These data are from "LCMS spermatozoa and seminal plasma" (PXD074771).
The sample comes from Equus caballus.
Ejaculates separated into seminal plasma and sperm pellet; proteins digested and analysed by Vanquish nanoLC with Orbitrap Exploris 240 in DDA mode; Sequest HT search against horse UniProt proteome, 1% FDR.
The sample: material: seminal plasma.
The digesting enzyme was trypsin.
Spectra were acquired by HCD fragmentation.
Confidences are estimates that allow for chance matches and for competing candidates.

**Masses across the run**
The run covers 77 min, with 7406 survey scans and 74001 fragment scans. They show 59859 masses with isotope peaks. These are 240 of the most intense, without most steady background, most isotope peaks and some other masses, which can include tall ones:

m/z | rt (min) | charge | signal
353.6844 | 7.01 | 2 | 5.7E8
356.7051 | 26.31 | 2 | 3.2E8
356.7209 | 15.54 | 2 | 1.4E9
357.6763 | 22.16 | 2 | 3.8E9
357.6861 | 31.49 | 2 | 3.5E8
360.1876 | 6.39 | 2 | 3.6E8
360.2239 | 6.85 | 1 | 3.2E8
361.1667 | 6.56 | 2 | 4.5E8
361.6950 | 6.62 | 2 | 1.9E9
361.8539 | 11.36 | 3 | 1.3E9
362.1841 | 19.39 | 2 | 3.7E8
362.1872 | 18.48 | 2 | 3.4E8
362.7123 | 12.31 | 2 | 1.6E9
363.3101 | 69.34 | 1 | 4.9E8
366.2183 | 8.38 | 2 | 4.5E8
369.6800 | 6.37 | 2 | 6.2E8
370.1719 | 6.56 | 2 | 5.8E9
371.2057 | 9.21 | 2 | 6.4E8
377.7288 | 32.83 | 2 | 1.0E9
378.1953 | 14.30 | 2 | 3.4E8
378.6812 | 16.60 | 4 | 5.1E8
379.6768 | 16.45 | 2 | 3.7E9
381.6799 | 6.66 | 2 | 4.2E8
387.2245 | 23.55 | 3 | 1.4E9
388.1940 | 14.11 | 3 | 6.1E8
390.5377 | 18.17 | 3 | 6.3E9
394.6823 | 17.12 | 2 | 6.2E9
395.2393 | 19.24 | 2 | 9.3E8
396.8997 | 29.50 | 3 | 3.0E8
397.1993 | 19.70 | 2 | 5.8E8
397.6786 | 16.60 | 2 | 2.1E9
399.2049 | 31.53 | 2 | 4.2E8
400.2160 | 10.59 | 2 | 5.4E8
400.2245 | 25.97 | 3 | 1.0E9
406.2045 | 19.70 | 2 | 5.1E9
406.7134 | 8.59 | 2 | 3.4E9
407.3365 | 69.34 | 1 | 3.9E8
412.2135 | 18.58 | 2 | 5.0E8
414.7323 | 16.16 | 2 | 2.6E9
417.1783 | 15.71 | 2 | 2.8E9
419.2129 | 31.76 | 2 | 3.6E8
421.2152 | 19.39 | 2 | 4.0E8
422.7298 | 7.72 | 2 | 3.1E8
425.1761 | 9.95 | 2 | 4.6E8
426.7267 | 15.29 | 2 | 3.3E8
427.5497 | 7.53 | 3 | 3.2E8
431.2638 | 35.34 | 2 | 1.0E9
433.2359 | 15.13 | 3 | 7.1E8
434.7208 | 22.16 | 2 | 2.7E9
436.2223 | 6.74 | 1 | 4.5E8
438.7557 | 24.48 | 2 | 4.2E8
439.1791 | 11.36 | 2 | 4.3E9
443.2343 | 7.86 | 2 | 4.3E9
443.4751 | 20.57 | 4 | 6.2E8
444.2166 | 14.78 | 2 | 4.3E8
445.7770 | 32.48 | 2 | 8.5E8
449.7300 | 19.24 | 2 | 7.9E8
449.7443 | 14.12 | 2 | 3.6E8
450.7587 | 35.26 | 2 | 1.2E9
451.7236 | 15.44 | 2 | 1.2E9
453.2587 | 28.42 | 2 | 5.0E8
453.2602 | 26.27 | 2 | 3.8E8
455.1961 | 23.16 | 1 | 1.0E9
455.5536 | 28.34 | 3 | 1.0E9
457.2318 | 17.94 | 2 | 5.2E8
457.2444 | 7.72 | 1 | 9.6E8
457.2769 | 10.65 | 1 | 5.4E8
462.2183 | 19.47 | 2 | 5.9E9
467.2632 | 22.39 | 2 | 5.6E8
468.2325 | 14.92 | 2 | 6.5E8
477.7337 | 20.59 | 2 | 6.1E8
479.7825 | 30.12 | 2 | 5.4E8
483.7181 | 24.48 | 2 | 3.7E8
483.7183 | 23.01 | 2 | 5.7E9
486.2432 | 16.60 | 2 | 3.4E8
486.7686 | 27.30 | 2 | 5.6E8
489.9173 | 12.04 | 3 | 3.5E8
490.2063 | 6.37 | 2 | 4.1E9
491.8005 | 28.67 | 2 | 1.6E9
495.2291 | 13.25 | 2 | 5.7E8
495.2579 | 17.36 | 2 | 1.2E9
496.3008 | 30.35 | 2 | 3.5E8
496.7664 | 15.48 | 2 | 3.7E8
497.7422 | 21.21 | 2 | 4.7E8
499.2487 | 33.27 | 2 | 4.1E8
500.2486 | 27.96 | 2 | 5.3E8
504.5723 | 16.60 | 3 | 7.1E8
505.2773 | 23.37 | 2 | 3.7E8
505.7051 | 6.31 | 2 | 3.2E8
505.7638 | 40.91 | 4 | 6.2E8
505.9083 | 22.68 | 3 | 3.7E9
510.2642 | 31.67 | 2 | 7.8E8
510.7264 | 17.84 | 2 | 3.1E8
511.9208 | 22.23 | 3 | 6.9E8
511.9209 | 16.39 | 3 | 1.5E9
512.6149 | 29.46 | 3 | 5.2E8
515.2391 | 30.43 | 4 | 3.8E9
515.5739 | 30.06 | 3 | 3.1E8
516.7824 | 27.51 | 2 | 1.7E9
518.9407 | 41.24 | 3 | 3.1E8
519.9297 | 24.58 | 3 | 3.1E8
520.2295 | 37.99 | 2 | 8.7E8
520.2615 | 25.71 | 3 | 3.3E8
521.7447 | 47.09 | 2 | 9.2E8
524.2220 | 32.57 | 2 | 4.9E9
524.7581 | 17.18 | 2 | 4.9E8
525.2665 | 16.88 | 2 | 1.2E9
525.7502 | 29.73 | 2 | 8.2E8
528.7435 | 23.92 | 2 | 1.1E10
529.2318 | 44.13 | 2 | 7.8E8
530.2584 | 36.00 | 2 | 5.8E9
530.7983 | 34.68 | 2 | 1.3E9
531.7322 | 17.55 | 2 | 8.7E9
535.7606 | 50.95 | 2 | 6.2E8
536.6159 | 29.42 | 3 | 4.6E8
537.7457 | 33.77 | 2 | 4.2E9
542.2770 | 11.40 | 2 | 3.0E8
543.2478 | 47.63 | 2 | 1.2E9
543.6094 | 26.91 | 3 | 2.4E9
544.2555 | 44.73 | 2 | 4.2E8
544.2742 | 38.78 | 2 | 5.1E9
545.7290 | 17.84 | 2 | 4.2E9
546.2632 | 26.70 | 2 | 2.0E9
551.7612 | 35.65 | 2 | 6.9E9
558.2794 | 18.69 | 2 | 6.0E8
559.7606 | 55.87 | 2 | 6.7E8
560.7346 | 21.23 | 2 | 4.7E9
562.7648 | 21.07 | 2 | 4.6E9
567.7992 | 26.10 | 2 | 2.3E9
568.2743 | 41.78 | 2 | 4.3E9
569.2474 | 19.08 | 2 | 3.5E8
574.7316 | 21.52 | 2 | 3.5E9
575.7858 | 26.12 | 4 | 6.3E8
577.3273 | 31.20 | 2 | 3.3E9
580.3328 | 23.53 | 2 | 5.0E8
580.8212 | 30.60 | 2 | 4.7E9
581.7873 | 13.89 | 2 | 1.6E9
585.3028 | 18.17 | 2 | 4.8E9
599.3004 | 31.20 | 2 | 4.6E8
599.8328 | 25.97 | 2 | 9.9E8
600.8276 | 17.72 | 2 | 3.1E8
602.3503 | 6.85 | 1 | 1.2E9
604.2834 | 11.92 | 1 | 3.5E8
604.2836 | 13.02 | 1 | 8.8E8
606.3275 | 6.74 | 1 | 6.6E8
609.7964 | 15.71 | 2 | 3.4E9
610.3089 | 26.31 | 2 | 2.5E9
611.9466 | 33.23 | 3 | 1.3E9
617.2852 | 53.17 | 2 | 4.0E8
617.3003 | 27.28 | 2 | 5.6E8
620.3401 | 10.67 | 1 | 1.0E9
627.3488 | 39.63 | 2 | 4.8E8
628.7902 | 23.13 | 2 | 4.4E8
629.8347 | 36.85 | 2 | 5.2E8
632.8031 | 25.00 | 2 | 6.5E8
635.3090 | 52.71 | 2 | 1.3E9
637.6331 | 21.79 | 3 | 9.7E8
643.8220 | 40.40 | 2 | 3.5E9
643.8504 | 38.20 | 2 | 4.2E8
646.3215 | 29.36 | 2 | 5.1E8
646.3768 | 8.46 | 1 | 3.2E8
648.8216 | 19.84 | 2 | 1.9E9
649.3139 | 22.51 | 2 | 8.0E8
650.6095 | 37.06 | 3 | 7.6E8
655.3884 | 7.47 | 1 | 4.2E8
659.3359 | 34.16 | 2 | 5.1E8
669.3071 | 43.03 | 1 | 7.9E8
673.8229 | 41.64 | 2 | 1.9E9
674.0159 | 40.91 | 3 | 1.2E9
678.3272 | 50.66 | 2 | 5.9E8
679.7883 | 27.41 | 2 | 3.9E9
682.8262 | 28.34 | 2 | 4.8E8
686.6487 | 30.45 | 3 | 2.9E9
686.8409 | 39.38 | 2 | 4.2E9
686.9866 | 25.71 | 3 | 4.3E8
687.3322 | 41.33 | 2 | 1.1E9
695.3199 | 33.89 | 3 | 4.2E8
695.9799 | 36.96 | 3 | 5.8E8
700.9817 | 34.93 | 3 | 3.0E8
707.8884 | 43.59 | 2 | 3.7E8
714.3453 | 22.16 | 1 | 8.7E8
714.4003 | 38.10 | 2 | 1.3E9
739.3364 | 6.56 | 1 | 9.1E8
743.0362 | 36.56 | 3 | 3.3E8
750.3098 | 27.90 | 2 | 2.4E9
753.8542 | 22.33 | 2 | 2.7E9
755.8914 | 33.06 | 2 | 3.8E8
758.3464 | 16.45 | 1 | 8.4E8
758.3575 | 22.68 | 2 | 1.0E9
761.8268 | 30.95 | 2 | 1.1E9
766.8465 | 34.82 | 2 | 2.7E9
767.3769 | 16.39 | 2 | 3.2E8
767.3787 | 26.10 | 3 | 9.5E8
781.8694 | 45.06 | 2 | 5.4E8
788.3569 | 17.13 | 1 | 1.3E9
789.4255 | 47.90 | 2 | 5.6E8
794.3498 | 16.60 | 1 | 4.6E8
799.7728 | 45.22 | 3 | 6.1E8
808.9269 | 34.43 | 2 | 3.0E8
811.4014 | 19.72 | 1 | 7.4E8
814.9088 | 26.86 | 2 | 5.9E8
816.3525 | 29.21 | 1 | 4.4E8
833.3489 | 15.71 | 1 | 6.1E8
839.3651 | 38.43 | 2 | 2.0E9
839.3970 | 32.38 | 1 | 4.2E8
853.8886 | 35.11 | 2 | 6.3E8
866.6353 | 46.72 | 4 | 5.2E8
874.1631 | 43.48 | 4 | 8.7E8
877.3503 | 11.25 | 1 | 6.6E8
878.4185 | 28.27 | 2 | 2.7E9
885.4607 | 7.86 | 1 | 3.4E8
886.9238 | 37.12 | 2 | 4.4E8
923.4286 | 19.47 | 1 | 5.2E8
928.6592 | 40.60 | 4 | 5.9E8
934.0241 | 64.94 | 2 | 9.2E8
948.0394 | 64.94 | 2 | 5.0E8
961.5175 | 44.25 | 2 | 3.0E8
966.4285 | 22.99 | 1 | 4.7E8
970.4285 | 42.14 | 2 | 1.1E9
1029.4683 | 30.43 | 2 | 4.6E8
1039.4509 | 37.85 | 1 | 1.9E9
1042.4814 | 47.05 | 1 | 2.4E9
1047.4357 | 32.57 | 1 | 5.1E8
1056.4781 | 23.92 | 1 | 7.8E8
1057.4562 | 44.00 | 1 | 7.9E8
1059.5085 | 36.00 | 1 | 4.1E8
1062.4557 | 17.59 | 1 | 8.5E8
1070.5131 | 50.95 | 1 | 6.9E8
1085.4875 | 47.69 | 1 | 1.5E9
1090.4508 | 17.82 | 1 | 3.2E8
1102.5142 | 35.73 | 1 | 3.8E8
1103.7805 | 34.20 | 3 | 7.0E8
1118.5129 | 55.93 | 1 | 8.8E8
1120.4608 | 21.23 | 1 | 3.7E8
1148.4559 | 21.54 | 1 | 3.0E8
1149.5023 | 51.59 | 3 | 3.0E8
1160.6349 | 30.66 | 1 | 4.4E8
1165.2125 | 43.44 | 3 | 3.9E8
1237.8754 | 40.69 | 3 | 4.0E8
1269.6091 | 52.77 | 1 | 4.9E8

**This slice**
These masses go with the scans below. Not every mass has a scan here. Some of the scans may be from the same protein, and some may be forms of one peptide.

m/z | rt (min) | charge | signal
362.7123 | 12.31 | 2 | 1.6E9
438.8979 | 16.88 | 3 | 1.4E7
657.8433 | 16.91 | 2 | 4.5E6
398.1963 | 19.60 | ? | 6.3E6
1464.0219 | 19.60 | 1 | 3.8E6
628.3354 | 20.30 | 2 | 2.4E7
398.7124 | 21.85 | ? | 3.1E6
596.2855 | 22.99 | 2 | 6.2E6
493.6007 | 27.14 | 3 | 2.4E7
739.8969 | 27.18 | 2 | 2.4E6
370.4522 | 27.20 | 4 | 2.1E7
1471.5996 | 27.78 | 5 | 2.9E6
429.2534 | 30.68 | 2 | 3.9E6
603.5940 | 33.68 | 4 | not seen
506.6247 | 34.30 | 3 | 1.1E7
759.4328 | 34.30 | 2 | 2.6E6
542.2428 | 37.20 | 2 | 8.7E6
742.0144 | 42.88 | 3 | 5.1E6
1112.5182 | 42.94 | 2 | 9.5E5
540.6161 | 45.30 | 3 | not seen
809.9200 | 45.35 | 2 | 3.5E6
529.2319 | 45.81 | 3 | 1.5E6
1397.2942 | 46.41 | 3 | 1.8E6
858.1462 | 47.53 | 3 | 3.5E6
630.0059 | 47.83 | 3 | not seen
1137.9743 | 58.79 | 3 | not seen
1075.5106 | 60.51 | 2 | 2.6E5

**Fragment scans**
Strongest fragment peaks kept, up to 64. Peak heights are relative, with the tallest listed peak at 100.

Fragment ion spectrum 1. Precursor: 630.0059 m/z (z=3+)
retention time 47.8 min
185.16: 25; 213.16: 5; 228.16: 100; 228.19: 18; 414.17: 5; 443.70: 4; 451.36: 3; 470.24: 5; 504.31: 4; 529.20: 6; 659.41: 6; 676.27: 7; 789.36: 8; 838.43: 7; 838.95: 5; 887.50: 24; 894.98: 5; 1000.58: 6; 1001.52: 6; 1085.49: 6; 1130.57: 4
Proposed sequence: VLDFEHFLPMLQTVAK
Confidence in the match: highly likely
Not ruled out: -
Protein: Myosin light polypeptide 6 (MYL6, A0A3Q2LC54)
Interpreted peaks:
* 659.41 = y(6)+
* 887.50 = y(8)+
* 1000.58 = y(9)+
* 838.43 = y(14)++
* 894.98 = y(15)++
* 213.16 = b(2)+
* 1001.52 = b(8)+
* 185.16 = a(2)+
* 470.24 = internal-PMLQ
* 529.20 = internal-DFEH

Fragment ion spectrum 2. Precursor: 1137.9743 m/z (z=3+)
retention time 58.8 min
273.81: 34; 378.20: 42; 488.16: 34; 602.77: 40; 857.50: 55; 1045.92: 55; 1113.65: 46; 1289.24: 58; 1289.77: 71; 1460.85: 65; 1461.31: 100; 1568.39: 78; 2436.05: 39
Proposed sequence: YLTLEDVAELVRPSPLTLSTVQKWLLAAGAR selected as M+1
Confidence in the match: about even
Not ruled out: -
Protein: Tripeptidyl-peptidase 1 (TPP1, F6TJX5), if the peptide is right
Interpreted peaks:
* 857.50 = y(8)+
* 1113.65 = y(10)+
* 1289.24 = y(24)++
* 378.20 = b(3)+

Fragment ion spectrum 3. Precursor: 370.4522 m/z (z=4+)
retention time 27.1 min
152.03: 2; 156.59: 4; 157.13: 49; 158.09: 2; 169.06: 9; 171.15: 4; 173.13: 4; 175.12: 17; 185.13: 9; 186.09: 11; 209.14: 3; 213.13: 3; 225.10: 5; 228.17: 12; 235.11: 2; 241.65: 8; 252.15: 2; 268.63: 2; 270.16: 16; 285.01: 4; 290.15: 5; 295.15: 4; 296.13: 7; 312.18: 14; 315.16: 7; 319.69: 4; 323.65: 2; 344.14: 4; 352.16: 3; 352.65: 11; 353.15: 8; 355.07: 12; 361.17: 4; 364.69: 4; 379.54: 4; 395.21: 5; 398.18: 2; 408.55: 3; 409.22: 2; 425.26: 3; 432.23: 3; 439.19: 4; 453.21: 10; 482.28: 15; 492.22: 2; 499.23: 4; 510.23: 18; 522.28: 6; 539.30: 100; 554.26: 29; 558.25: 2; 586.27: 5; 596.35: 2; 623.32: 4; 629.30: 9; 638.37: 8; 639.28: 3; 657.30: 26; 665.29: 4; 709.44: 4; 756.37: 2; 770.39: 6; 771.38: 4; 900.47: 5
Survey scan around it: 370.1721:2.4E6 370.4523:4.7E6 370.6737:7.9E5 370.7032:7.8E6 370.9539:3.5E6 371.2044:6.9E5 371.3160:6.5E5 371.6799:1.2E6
Proposed sequence: ALASHVDFVGGLHR
Confidence in the match: almost certain
Not ruled out: -
Protein: Tripeptidyl-peptidase 1 (TPP1, F6TJX5)
Interpreted peaks:
* 175.12 = y(1)+
* 312.18 = y(2)+
* 156.59 = y(2)++
* 425.26 = y(3)+
* 213.13 = y(3)++
* 482.28 = y(4)+
* 241.65 = y(4)++
* 539.30 = y(5)+
* 270.16 = y(5)++
* 638.37 = y(6)+
* 319.69 = y(6)++
* 900.47 = y(8)+
* 379.54 = y(10)+++
* 408.55 = y(11)+++
* 432.23 = y(12)+++
* 185.13 = b(2)+
* 158.09 = y(1)-NH3+
* 295.15 = y(2)-NH3+
* 522.28 = y(5)-NH3+
* 157.13 = a(2)+
* 228.17 = a(3)+
* 225.10 = internal-SH
* 296.13 = internal-ASH
* 352.16 = internal-HVD
* 395.21 = internal-ASHV
* 409.22 = internal-LASH
* 439.19 = internal-SHVD
* 499.23 = internal-HVDF

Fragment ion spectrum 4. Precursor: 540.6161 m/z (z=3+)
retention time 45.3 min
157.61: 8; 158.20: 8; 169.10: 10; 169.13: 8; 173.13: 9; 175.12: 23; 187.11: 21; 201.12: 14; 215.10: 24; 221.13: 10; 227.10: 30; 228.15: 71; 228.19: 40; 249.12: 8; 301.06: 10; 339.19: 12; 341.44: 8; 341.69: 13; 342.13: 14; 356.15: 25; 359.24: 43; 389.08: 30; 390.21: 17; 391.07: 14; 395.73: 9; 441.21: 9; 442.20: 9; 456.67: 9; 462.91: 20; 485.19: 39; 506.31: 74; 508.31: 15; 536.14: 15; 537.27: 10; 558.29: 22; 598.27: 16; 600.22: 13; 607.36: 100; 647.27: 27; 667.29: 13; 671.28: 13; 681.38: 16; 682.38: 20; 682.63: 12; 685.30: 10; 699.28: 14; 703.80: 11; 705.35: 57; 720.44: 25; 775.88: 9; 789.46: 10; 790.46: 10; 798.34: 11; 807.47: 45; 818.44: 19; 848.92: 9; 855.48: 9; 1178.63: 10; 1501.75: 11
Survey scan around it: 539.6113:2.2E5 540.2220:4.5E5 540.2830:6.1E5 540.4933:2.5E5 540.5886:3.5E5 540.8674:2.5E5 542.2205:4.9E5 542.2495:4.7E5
Proposed sequence: VDPEEELSLTFALR selected as M+1
Confidence in the match: almost certain
Not ruled out: -
Protein: Tripeptidyl-peptidase 1 (TPP1, F6TJX5)
Interpreted peaks:
* 175.12 = y(1)+
* 359.24 = y(3)+
* 506.31 = y(4)+
* 607.36 = y(5)+
* 720.44 = y(6)+
* 807.47 = y(7)+
* 1178.63 = y(10)+
* 215.10 = b(2)+
* 441.21 = b(4)+
* 699.28 = b(6)+
* 789.46 = y(7)-H2O+
* 790.46 = y(7)-NH3+
* 395.73 = y(7)-NH3++
* 1501.75 = y(13)-H2O+
* 187.11 = a(2)+
* 342.13 = internal-DPE
* 356.15 = internal-PEE
* 485.19 = internal-PEEE
* 598.27 = internal-PEEEL
* 685.30 = internal-PEEELS

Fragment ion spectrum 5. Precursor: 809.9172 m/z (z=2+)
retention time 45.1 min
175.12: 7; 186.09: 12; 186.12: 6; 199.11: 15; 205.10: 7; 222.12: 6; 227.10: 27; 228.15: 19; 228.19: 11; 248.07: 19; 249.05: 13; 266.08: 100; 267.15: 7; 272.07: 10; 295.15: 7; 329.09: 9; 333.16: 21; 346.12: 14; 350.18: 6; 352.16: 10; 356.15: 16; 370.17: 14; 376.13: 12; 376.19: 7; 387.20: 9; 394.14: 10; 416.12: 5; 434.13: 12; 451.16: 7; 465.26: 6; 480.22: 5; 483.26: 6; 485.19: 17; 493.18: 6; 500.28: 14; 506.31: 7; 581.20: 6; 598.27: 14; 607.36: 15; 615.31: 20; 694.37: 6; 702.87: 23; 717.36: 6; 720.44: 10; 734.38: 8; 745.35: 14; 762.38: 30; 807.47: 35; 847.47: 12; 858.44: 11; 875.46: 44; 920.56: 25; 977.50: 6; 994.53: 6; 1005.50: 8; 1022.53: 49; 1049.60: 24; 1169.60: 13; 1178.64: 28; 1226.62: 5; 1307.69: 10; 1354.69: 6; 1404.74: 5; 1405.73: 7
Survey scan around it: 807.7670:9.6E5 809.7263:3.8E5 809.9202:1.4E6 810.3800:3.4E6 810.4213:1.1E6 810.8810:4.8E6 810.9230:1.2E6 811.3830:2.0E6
Proposed sequence: VDPEEELSLTFALR
Confidence in the match: almost certain
Not ruled out: -
Protein: Tripeptidyl-peptidase 1 (TPP1, F6TJX5)
Interpreted peaks:
* 175.12 = y(1)+
* 506.31 = y(4)+
* 607.36 = y(5)+
* 720.44 = y(6)+
* 807.47 = y(7)+
* 920.56 = y(8)+
* 1049.60 = y(9)+
* 1178.64 = y(10)+
* 1307.69 = y(11)+
* 1404.74 = y(12)+
* 702.87 = y(12)++
* 694.37 = y(12)-NH3++
* 356.15 = internal-PEE
* 485.19 = internal-PEEE

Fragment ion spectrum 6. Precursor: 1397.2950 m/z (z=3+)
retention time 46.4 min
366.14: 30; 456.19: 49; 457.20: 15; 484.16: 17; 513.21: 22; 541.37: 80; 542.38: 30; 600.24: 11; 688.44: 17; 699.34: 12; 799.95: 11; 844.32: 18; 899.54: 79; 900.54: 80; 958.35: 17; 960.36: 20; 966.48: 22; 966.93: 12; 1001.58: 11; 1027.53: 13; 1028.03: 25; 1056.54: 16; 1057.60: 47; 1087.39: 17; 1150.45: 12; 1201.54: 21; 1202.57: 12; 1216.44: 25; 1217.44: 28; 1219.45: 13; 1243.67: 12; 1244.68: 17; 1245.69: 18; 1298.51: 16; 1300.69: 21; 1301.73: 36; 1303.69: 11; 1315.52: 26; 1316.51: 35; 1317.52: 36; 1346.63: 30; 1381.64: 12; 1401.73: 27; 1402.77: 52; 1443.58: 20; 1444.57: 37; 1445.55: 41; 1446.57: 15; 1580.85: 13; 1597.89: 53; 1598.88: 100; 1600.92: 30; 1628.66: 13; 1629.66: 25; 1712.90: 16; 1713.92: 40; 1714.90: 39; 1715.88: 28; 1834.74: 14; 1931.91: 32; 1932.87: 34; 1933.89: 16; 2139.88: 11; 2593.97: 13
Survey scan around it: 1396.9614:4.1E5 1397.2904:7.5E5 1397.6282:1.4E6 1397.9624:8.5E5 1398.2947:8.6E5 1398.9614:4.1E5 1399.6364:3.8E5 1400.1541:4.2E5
Proposed sequence: GC(+57.02)HESC(+57.02)LNEEVQGQGFC(+57.02)SGPGWDPVTGWGTPNFPALLK selected as M+1
Confidence in the match: highly likely
Not ruled out: -
Protein: Tripeptidyl-peptidase 1 (TPP1, F6TJX5)
Interpreted peaks:
* 541.37 = y(5)+
* 688.44 = y(6)+
* 899.54 = y(8)+
* 1057.60 = y(10)+
* 1243.67 = y(11)+
* 1300.69 = y(12)+
* 1401.73 = y(13)+
* 1597.89 = y(15)+
* 1712.90 = y(16)+
* 484.16 = b(4)+
* 844.32 = b(7)+
* 958.35 = b(8)+
* 1087.39 = b(9)+
* 1216.44 = b(10)+
* 1315.52 = b(11)+
* 1443.58 = b(12)+
* 1628.66 = b(14)+
* 1580.85 = y(15)-NH3+
* 456.19 = internal-PGWD
* 900.54 = y(8)+ 13C
* 1217.44 = b(10)+ 13C
* 1244.68 = y(11)+ 13C
* 1245.69 = y(11)+ 13C2
* 1598.88 = y(15)+ 13C
* 1629.66 = b(14)+ 13C

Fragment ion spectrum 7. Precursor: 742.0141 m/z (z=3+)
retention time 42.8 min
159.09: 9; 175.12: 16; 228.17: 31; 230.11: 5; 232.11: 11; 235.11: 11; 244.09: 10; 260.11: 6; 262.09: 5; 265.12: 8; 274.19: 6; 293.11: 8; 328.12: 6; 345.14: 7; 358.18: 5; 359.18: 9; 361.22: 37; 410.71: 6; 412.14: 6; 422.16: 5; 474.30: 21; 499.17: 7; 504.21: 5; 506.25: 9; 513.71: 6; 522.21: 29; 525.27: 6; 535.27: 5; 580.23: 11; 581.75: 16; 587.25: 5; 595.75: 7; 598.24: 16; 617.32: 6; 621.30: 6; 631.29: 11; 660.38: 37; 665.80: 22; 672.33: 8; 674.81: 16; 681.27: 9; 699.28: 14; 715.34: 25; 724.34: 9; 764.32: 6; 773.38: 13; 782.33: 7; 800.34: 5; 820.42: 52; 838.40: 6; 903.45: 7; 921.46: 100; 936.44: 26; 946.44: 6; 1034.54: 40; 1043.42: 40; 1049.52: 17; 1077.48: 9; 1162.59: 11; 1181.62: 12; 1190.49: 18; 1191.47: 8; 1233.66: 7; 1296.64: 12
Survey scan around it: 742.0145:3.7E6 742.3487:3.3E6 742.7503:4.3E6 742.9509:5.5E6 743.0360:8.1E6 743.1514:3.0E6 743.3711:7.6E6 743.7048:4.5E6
Proposed sequence: NC(+57.02)HSVTTQDFLTC(+57.02)WLSVR
Confidence in the match: almost certain
Not ruled out: -
Protein: Tripeptidyl-peptidase 1 (TPP1, F6TJX5)
Interpreted peaks:
* 175.12 = y(1)+
* 274.19 = y(2)+
* 361.22 = y(3)+
* 474.30 = y(4)+
* 660.38 = y(5)+
* 820.42 = y(6)+
* 410.71 = y(6)++
* 921.46 = y(7)+
* 1034.54 = y(8)+
* 1181.62 = y(9)+
* 1296.64 = y(10)+
* 412.14 = b(3)+
* 499.17 = b(4)+
* 598.24 = b(5)+
* 699.28 = b(6)+
* 800.34 = b(7)+
* 1043.42 = b(9)+
* 522.21 = b(9)++
* 1190.49 = b(10)+
* 595.75 = b(10)++
* 903.45 = y(7)-H2O+
* 580.23 = b(5)-H2O+
* 782.33 = b(7)-H2O+
* 513.71 = b(9)-NH3++
* 230.11 = internal-TQ
* 244.09 = internal-QD
* 262.09 = internal-TC(+57.02)
* 345.14 = internal-TQD
* 159.09 = imm. W

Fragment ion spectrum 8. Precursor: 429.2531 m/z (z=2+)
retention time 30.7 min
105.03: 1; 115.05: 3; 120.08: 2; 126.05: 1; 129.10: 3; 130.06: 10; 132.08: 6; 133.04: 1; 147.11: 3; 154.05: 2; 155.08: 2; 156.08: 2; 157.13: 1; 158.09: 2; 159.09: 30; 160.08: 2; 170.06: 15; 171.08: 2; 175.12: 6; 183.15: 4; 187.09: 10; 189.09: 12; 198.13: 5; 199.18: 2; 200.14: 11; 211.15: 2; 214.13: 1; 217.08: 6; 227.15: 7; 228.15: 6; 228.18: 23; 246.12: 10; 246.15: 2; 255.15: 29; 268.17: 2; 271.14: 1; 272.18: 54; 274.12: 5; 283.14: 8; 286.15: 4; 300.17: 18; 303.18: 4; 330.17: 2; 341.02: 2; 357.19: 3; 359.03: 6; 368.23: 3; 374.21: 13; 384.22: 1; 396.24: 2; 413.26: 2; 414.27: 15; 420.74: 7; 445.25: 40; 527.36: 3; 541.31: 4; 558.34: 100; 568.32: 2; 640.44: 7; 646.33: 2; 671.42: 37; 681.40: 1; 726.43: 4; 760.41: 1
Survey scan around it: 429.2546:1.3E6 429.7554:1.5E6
Proposed sequence: WLLAAGAR
Confidence in the match: almost certain
Not ruled out: -
Protein: Tripeptidyl-peptidase 1 (TPP1, F6TJX5)
Interpreted peaks:
* 175.12 = y(1)+
* 246.15 = y(2)+
* 303.18 = y(3)+
* 374.21 = y(4)+
* 445.25 = y(5)+
* 558.34 = y(6)+
* 671.42 = y(7)+
* 300.17 = b(2)+
* 413.26 = b(3)+
* 158.09 = y(1)-NH3+
* 228.15 = y(2)-H2O+
* 286.15 = y(3)-NH3+
* 357.19 = y(4)-NH3+
* 541.31 = y(6)-NH3+
* 272.18 = a(2)+
* 420.74 = parent-NH3++
* 271.14 = internal-AAGA
* 159.09 = imm. W

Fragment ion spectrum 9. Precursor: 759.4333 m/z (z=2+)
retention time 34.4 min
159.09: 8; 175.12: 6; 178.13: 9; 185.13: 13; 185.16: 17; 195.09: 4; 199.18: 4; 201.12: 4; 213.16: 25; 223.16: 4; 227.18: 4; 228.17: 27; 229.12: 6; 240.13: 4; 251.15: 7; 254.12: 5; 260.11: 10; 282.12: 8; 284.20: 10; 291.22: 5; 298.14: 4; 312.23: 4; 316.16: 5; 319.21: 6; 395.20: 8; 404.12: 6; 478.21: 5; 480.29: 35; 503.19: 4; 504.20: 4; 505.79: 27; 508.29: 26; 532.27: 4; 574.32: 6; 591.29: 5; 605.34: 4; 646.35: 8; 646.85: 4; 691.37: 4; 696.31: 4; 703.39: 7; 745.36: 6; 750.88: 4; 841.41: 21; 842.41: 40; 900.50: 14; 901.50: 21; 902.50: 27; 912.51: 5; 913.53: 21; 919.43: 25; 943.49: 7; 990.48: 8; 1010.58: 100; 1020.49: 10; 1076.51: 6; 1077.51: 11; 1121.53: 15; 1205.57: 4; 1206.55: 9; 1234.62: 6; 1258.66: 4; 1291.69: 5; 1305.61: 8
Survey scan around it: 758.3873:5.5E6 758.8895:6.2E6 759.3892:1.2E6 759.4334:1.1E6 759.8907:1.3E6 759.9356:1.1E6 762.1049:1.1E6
Proposed sequence: ILSGHPPLGFLNPR
Confidence in the match: highly likely
Not ruled out: -
Protein: Tripeptidyl-peptidase 1 (TPP1, F6TJX5)
Interpreted peaks:
* 175.12 = y(1)+
* 703.39 = y(6)+
* 913.53 = y(8)+
* 1010.58 = y(9)+
* 505.79 = y(9)++
* 574.32 = y(10)++
* 1291.69 = y(12)+
* 646.35 = y(12)++
* 227.18 = b(2)+
* 508.29 = b(5)+
* 605.34 = b(6)+
* 199.18 = a(2)+
* 480.29 = a(5)+
* 282.12 = internal-SGH
* 395.20 = internal-LSGH

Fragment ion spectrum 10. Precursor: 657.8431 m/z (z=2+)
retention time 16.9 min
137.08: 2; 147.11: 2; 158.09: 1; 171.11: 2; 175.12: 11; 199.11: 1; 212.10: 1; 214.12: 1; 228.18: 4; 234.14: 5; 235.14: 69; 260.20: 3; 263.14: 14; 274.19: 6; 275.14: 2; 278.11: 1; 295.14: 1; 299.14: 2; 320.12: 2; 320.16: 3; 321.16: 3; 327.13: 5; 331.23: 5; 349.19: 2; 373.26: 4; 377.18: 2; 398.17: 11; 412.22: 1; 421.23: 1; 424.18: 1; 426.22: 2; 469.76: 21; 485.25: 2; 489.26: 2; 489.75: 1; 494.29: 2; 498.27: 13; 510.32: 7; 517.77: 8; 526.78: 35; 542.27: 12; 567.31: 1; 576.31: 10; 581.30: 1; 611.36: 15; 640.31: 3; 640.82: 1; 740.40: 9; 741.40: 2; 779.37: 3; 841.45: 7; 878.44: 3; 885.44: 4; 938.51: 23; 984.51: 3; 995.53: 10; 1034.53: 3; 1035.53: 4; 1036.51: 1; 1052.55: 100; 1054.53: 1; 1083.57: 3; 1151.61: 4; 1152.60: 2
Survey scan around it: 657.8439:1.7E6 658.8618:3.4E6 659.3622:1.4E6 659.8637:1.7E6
Proposed sequence: YVGGPTETHVVR
Confidence in the match: almost certain
Not ruled out: -
Protein: Tripeptidyl-peptidase 1 (TPP1, F6TJX5)
Interpreted peaks:
* 175.12 = y(1)+
* 274.19 = y(2)+
* 373.26 = y(3)+
* 510.32 = y(4)+
* 611.36 = y(5)+
* 740.40 = y(6)+
* 841.45 = y(7)+
* 421.23 = y(7)++
* 938.51 = y(8)+
* 469.76 = y(8)++
* 995.53 = y(9)+
* 498.27 = y(9)++
* 1052.55 = y(10)+
* 526.78 = y(10)++
* 1151.61 = y(11)+
* 576.31 = y(11)++
* 263.14 = b(2)+
* 320.16 = b(3)+
* 377.18 = b(4)+
* 158.09 = y(1)-NH3+
* 412.22 = y(7)-H2O++
* 489.26 = y(9)-H2O++
* 489.75 = y(9)-NH3++
* 1034.53 = y(10)-H2O+
* 1035.53 = y(10)-NH3+
* 517.77 = y(10)-H2O++
* 567.31 = y(11)-H2O++
* 235.14 = a(2)+
* 349.19 = a(4)+
* 171.11 = internal-PT-CO
* 199.11 = internal-PT
* 212.10 = internal-GGP
* 214.12 = internal-VGG

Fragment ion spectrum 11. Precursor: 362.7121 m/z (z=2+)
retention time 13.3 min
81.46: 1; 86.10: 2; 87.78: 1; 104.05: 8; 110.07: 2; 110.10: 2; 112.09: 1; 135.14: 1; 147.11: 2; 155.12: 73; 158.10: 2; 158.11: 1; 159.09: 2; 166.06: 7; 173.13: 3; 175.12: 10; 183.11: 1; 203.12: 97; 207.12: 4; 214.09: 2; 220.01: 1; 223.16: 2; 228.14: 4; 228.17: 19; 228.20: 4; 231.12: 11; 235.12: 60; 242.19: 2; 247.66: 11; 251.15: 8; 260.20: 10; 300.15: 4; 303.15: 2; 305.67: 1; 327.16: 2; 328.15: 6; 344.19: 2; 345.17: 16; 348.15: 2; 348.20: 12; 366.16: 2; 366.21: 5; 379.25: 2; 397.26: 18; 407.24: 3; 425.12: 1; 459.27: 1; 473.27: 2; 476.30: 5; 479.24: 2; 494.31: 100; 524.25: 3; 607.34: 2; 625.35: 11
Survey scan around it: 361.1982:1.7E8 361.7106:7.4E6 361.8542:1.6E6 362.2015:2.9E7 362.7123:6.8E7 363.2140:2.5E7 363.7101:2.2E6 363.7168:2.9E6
Proposed sequence: none found

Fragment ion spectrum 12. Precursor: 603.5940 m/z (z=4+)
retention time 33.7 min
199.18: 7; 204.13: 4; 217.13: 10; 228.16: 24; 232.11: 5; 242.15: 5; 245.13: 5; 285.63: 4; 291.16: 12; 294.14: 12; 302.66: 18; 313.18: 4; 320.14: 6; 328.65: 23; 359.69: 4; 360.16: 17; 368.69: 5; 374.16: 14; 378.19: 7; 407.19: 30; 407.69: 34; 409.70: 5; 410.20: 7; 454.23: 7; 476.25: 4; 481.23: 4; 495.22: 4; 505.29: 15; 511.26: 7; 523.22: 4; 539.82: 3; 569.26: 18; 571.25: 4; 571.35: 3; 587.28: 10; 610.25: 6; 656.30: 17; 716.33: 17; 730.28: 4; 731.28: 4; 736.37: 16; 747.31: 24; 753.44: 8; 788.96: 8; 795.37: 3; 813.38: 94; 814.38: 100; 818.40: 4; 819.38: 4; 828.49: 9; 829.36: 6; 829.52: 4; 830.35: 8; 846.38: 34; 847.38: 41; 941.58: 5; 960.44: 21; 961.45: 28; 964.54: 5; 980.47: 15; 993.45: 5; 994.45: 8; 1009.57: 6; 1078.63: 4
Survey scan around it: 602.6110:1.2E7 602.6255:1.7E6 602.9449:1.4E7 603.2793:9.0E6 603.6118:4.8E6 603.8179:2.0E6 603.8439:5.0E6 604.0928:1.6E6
Proposed sequence: QRPEPQVAGTVGLHLGVTPSVIR
Confidence in the match: highly likely
Not ruled out: -
Protein: Tripeptidyl-peptidase 1 (TPP1, F6TJX5)
Interpreted peaks:
* 571.35 = y(5)+
* 828.49 = y(8)+
* 941.58 = y(9)+
* 1078.63 = y(10)+
* 539.82 = y(10)++
* 753.44 = y(15)++
* 788.96 = y(16)++
* 511.26 = b(4)+
* 736.37 = b(6)+
* 368.69 = b(6)++
* 359.69 = b(6)-H2O++

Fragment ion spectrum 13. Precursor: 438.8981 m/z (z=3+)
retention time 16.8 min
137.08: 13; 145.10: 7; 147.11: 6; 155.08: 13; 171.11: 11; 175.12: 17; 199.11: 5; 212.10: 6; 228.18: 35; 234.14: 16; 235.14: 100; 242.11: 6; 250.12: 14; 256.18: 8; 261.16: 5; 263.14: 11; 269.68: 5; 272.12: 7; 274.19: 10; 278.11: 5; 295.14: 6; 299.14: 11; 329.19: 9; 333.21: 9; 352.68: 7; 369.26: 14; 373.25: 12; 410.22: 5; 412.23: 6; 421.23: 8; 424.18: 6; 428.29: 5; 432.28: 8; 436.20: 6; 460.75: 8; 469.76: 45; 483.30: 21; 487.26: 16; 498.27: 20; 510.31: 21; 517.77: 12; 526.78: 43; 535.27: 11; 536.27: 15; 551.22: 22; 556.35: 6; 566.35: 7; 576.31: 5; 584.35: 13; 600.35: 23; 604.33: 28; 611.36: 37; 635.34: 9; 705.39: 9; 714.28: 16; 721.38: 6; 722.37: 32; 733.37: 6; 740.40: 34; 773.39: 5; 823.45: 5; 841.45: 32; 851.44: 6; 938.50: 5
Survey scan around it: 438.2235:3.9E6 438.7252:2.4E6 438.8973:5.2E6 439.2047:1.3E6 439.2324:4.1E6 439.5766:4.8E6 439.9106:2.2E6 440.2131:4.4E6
The same neutral mass as scan 10, in a different charge state and at about the same time. Shared peaks include scan 10's y(6)+, y(7)+, y(7)++, y(8)+, y(8)++, y(9)++, y(10)++ and y(11)++.
Proposed sequence: YVGGPTETHVVR
Confidence in the match: almost certain
Not ruled out: -
Protein: Tripeptidyl-peptidase 1 (TPP1, F6TJX5)
Interpreted peaks:
* 175.12 = y(1)+
* 274.19 = y(2)+
* 373.25 = y(3)+
* 510.31 = y(4)+
* 611.36 = y(5)+
* 740.40 = y(6)+
* 841.45 = y(7)+
* 421.23 = y(7)++
* 938.50 = y(8)+
* 469.76 = y(8)++
* 498.27 = y(9)++
* 526.78 = y(10)++
* 576.31 = y(11)++
* 263.14 = b(2)+
* 256.18 = y(2)-H2O+
* 823.45 = y(7)-H2O+
* 412.23 = y(7)-H2O++
* 460.75 = y(8)-H2O++
* 517.77 = y(10)-H2O++
* 235.14 = a(2)+
* 155.08 = internal-GP
* 171.11 = internal-PT-CO
* 199.11 = internal-PT
* 212.10 = internal-GGP

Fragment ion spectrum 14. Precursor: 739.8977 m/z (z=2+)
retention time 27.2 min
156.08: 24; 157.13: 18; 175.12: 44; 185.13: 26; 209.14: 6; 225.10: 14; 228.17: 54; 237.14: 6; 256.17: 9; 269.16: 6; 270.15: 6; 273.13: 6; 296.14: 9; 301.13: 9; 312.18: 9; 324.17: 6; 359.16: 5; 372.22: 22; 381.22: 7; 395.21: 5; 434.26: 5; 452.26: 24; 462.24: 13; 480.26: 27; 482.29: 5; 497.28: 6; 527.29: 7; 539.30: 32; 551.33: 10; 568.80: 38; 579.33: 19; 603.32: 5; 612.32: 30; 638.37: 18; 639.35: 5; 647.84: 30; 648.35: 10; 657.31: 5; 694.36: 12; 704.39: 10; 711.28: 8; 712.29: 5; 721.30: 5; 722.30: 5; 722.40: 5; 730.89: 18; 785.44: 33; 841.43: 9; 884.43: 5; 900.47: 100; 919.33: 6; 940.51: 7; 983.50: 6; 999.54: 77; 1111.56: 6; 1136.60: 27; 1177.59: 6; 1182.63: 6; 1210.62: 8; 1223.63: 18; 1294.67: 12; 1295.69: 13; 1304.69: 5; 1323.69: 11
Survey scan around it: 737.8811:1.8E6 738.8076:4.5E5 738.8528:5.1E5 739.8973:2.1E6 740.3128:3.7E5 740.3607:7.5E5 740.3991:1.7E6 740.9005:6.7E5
The same neutral mass as scan 3, at another charge and at about the same time. Recurring here: scan 3's b(2)+, y(1)+, y(2)+, y(4)+, y(5)+, y(6)+ and y(8)+.
Proposed sequence: ALASHVDFVGGLHR
Confidence in the match: almost certain
Not ruled out: -
Protein: Tripeptidyl-peptidase 1 (TPP1, F6TJX5)
Interpreted peaks:
* 175.12 = y(1)+
* 312.18 = y(2)+
* 482.29 = y(4)+
* 539.30 = y(5)+
* 638.37 = y(6)+
* 785.44 = y(7)+
* 900.47 = y(8)+
* 999.54 = y(9)+
* 1136.60 = y(10)+
* 568.80 = y(10)++
* 1223.63 = y(11)+
* 612.32 = y(11)++
* 1294.67 = y(12)+
* 647.84 = y(12)++
* 185.13 = b(2)+
* 256.17 = b(3)+
* 480.26 = b(5)+
* 579.33 = b(6)+
* 694.36 = b(7)+
* 1304.69 = b(13)+
* 603.32 = y(11)-H2O++
* 462.24 = b(5)-H2O+
* 157.13 = a(2)+
* 228.17 = a(3)+
* 452.26 = a(5)+
* 551.33 = a(6)+
* 730.89 = parent-H2O++
* 209.14 = internal-HV-CO
* 225.10 = internal-SH
* 237.14 = internal-HV
* 296.14 = internal-ASH
* 324.17 = internal-SHV
* 395.21 = internal-ASHV
* 1295.69 = y(12)+ 13C

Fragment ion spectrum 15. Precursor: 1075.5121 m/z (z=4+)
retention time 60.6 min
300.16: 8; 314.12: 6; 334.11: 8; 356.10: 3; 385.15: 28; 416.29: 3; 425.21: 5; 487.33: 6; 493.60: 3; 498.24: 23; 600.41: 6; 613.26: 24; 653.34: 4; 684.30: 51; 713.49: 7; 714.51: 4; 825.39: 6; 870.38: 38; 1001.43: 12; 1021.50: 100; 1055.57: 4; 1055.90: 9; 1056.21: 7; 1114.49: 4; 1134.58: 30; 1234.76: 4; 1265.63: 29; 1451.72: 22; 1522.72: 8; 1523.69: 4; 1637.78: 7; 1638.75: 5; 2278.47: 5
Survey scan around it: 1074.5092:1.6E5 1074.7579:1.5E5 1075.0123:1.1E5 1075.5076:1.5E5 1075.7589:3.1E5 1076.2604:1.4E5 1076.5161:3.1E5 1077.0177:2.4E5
Proposed sequence: no confident match

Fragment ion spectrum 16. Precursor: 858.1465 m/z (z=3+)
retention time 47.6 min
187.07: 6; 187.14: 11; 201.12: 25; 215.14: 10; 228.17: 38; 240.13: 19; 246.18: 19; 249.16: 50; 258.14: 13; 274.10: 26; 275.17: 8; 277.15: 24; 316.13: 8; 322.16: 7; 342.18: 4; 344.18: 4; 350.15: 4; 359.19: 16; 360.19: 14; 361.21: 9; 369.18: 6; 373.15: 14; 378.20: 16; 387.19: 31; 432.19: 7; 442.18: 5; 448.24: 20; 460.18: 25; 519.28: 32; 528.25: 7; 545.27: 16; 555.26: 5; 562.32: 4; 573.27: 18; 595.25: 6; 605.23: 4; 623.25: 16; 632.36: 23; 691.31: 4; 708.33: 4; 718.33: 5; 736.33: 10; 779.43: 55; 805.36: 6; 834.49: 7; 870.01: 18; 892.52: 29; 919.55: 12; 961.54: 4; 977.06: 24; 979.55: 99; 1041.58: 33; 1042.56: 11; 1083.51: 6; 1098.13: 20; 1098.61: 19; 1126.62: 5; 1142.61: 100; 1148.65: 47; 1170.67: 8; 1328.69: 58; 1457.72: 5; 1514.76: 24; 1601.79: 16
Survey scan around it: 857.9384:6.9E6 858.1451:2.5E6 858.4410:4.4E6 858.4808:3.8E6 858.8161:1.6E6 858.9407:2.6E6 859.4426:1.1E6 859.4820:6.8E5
Proposed sequence: YLTLEDVAELVRPSPLTLSTVQK
Confidence in the match: highly likely
Not ruled out: -
Protein: Tripeptidyl-peptidase 1 (TPP1, F6TJX5)
Interpreted peaks:
* 275.17 = y(2)+
* 562.32 = y(5)+
* 1170.67 = y(11)+
* 834.49 = y(15)++
* 870.01 = y(16)++
* 919.55 = y(17)++
* 977.06 = y(18)++
* 1041.58 = y(19)++
* 1098.13 = y(20)++
* 1148.65 = y(21)++
* 277.15 = b(2)+
* 378.20 = b(3)+
* 258.14 = y(2)-NH3+
* 360.19 = b(3)-H2O+
* 249.16 = a(2)+
* 344.18 = internal-TLE
Probable co-eluting peptide: ISGEWYSIFLASDVK/2 at m/z 857.94, with b(2)+ 201.12, y(2)+ 246.18, y(3)+ 361.21, b(4)+ 387.19, y(4)+ 448.24, y(5)+ 519.28, b(5)+ 573.27, y(6)+ 632.36, b(6)+ 736.33, y(7)+ 779.43, y(8)+ 892.52, y(9)+ 979.55, b(9)+ 1083.51, y(10)+ 1142.61, y(11)+ 1328.69, y(13)+ 1514.76, y(14)+ 1601.79

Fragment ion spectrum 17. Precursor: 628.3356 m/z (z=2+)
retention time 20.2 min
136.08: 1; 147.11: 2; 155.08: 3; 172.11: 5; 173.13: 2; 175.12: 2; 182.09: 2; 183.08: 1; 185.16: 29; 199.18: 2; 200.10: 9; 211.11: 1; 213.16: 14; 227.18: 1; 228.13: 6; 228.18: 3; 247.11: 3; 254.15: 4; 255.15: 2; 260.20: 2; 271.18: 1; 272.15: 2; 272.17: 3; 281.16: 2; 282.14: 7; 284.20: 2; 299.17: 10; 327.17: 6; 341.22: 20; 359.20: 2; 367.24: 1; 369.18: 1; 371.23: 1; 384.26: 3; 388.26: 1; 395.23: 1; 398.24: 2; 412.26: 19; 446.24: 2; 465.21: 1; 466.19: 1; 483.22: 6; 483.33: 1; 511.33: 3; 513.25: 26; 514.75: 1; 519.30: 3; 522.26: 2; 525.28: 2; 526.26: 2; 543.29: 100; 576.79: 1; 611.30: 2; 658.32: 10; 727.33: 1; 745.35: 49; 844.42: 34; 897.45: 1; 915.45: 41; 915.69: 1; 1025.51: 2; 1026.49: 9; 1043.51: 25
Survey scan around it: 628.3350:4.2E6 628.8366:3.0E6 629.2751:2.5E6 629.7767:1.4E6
Proposed sequence: LVQAVSDPSSPR
Confidence in the match: almost certain
Not ruled out: -
Protein: Tripeptidyl-peptidase 1 (TPP1, F6TJX5)
Interpreted peaks:
* 175.12 = y(1)+
* 272.17 = y(2)+
* 359.20 = y(3)+
* 446.24 = y(4)+
* 543.29 = y(5)+
* 658.32 = y(6)+
* 745.35 = y(7)+
* 844.42 = y(8)+
* 915.45 = y(9)+
* 1043.51 = y(10)+
* 522.26 = y(10)++
* 213.16 = b(2)+
* 341.22 = b(3)+
* 412.26 = b(4)+
* 511.33 = b(5)+
* 255.15 = y(2)-NH3+
* 525.28 = y(5)-H2O+
* 526.26 = y(5)-NH3+
* 727.33 = y(7)-H2O+
* 1025.51 = y(10)-H2O+
* 1026.49 = y(10)-NH3+
* 513.25 = y(10)-H2O++
* 395.23 = b(4)-NH3+
* 185.16 = a(2)+
* 384.26 = a(4)+
* 483.33 = a(5)+
* 172.11 = internal-QA-CO
* 200.10 = internal-QA
* 228.13 = internal-VQ
* 299.17 = internal-VQA
* 369.18 = internal-PSSP
* 398.24 = internal-VQAV

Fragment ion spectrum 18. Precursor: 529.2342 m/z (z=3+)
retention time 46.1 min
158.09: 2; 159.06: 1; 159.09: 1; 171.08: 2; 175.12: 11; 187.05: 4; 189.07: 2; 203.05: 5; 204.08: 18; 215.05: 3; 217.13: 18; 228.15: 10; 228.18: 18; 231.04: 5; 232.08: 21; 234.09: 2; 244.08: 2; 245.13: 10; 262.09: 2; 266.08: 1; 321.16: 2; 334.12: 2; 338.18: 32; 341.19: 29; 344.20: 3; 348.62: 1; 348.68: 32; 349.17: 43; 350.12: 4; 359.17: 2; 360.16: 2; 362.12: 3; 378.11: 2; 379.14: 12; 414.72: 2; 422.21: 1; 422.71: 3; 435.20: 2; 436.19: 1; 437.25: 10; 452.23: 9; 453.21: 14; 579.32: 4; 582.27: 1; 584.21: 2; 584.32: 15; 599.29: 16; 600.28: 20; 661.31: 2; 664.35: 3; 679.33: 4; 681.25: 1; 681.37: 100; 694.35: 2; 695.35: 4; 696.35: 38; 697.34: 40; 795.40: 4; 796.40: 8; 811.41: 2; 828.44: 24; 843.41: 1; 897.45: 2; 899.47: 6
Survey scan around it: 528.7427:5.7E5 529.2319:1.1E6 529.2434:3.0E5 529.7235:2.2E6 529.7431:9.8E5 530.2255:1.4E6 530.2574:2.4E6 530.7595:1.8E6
Proposed sequence: no peptide assigned

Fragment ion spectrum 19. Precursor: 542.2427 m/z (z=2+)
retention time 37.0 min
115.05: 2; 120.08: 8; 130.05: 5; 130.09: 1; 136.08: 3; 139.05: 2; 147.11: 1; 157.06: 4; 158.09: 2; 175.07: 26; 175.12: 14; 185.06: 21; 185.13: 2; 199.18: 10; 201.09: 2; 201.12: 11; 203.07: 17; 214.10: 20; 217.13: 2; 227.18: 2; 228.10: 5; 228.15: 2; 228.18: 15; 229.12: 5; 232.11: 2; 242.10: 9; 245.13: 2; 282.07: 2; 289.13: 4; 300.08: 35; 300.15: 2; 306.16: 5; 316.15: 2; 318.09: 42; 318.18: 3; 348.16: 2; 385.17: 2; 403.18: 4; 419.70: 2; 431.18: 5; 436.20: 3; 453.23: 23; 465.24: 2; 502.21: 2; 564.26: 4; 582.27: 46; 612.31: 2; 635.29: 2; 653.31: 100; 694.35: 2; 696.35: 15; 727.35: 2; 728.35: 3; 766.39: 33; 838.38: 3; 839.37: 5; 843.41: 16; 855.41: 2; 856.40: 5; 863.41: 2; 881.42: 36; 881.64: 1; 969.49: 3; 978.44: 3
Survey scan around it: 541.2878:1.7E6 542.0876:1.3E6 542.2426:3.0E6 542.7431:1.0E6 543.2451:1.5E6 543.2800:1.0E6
Proposed sequence: DSDLAEFMR
Confidence in the match: almost certain
Not ruled out: -
Protein: Tripeptidyl-peptidase 1 (TPP1, F6TJX5)
Interpreted peaks:
* 175.12 = y(1)+
* 306.16 = y(2)+
* 453.23 = y(3)+
* 582.27 = y(4)+
* 653.31 = y(5)+
* 766.39 = y(6)+
* 881.42 = y(7)+
* 203.07 = b(2)+
* 318.09 = b(3)+
* 431.18 = b(4)+
* 502.21 = b(5)+
* 158.09 = y(1)-NH3+
* 289.13 = y(2)-NH3+
* 436.20 = y(3)-NH3+
* 564.26 = y(4)-H2O+
* 635.29 = y(5)-H2O+
* 863.41 = y(7)-H2O+
* 185.06 = b(2)-H2O+
* 300.08 = b(3)-H2O+
* 175.07 = a(2)+
* 403.18 = a(4)+
* 185.13 = internal-LA
* 201.09 = internal-AE
* 201.12 = internal-DL-CO
* 229.12 = internal-DL
* 316.15 = internal-SDL
* 348.16 = internal-AEF
* 120.08 = imm. F
Probable co-eluting peptide: LLQDFFNGK/2 at m/z 541.29, with y(1)+ 147.11, b(2)+ 227.18, y(3)+ 318.18, y(4)+ 465.24, y(5)+ 612.31, y(6)+ 727.35

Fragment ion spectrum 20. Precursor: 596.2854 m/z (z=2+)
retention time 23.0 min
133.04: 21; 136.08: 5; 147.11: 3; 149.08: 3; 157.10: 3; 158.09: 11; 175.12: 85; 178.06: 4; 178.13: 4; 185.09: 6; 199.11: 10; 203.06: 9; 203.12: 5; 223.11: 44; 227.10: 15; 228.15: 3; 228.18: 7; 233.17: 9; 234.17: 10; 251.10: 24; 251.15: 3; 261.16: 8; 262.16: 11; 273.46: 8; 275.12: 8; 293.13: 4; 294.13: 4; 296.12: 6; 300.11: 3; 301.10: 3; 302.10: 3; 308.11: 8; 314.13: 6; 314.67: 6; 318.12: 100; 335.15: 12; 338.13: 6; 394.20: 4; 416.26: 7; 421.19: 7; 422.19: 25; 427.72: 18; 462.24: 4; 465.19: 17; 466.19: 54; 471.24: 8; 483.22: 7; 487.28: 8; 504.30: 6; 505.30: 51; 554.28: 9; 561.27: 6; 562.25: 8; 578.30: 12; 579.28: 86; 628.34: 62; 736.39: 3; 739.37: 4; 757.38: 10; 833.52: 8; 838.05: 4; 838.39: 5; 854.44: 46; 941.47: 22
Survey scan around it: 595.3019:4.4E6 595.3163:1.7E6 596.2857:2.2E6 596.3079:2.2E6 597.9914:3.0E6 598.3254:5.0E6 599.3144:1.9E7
Proposed sequence: SYSPEPDQLR
Confidence in the match: almost certain
Not ruled out: -
Protein: Tripeptidyl-peptidase 1 (TPP1, F6TJX5)
Interpreted peaks:
* 175.12 = y(1)+
* 416.26 = y(3)+
* 628.34 = y(5)+
* 314.67 = y(5)++
* 757.38 = y(6)+
* 854.44 = y(7)+
* 427.72 = y(7)++
* 941.47 = y(8)+
* 471.24 = y(8)++
* 251.10 = b(2)+
* 338.13 = b(3)+
* 158.09 = y(1)-NH3+
* 739.37 = y(6)-H2O+
* 462.24 = y(8)-H2O++
* 223.11 = a(2)+
* 296.12 = internal-SPE-H2O
* 314.13 = internal-SPE
* 136.08 = imm. Y

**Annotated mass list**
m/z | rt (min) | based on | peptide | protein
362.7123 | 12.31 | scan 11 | not assigned | -
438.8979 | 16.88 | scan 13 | YVGGPTETHVVR | TPP1
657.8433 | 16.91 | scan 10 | YVGGPTETHVVR | TPP1
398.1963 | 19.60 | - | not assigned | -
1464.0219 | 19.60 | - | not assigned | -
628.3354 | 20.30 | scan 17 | LVQAVSDPSSPR | TPP1
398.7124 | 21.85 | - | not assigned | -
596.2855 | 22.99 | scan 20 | SYSPEPDQLR | TPP1
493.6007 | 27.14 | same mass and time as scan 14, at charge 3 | ALASHVDFVGGLHR | TPP1
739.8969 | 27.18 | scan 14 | ALASHVDFVGGLHR | TPP1
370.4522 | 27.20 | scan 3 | ALASHVDFVGGLHR | TPP1
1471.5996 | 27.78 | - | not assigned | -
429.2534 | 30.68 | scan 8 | WLLAAGAR | TPP1
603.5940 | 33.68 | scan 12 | QRPEPQVAGTVGLHLGVTPSVIR | TPP1
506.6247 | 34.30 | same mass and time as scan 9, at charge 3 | ILSGHPPLGFLNPR | TPP1
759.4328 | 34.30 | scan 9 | ILSGHPPLGFLNPR | TPP1
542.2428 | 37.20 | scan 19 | DSDLAEFMR | TPP1
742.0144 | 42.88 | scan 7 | NC(+57.02)HSVTTQDFLTC(+57.02)WLSVR | TPP1
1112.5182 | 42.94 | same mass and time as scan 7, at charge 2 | NC(+57.02)HSVTTQDFLTC(+57.02)WLSVR | TPP1
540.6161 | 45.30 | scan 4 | VDPEEELSLTFALR selected as M+1 | TPP1
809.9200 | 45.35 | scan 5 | VDPEEELSLTFALR | TPP1
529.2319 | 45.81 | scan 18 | not assigned | -
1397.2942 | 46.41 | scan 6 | GC(+57.02)HESC(+57.02)LNEEVQGQGFC(+57.02)SGPGWDPVTGWGTPNFPALLK selected as M+1 | TPP1
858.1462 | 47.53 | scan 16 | YLTLEDVAELVRPSPLTLSTVQK | TPP1
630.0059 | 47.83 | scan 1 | VLDFEHFLPMLQTVAK | MYL6
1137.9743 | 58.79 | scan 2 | YLTLEDVAELVRPSPLTLSTVQKWLLAAGAR selected as M+1 (uncertain) | TPP1, if the peptide is right
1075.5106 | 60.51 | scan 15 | not assigned | -

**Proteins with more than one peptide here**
- Scans 3, 4, 5, 6, 7, 8, 9, 10, 12, 13, 14, 16, 17, 19 and 20: 12 peptides of Tripeptidyl-peptidase 1 (TPP1, F6TJX5). These scans cover residues 41-50, 62-75, 85-96, 100-148, 162-173, 183-196, 205-227, 258-266, 518-531 and 546-583 of its 588 residues. Scan 2 may belong here too.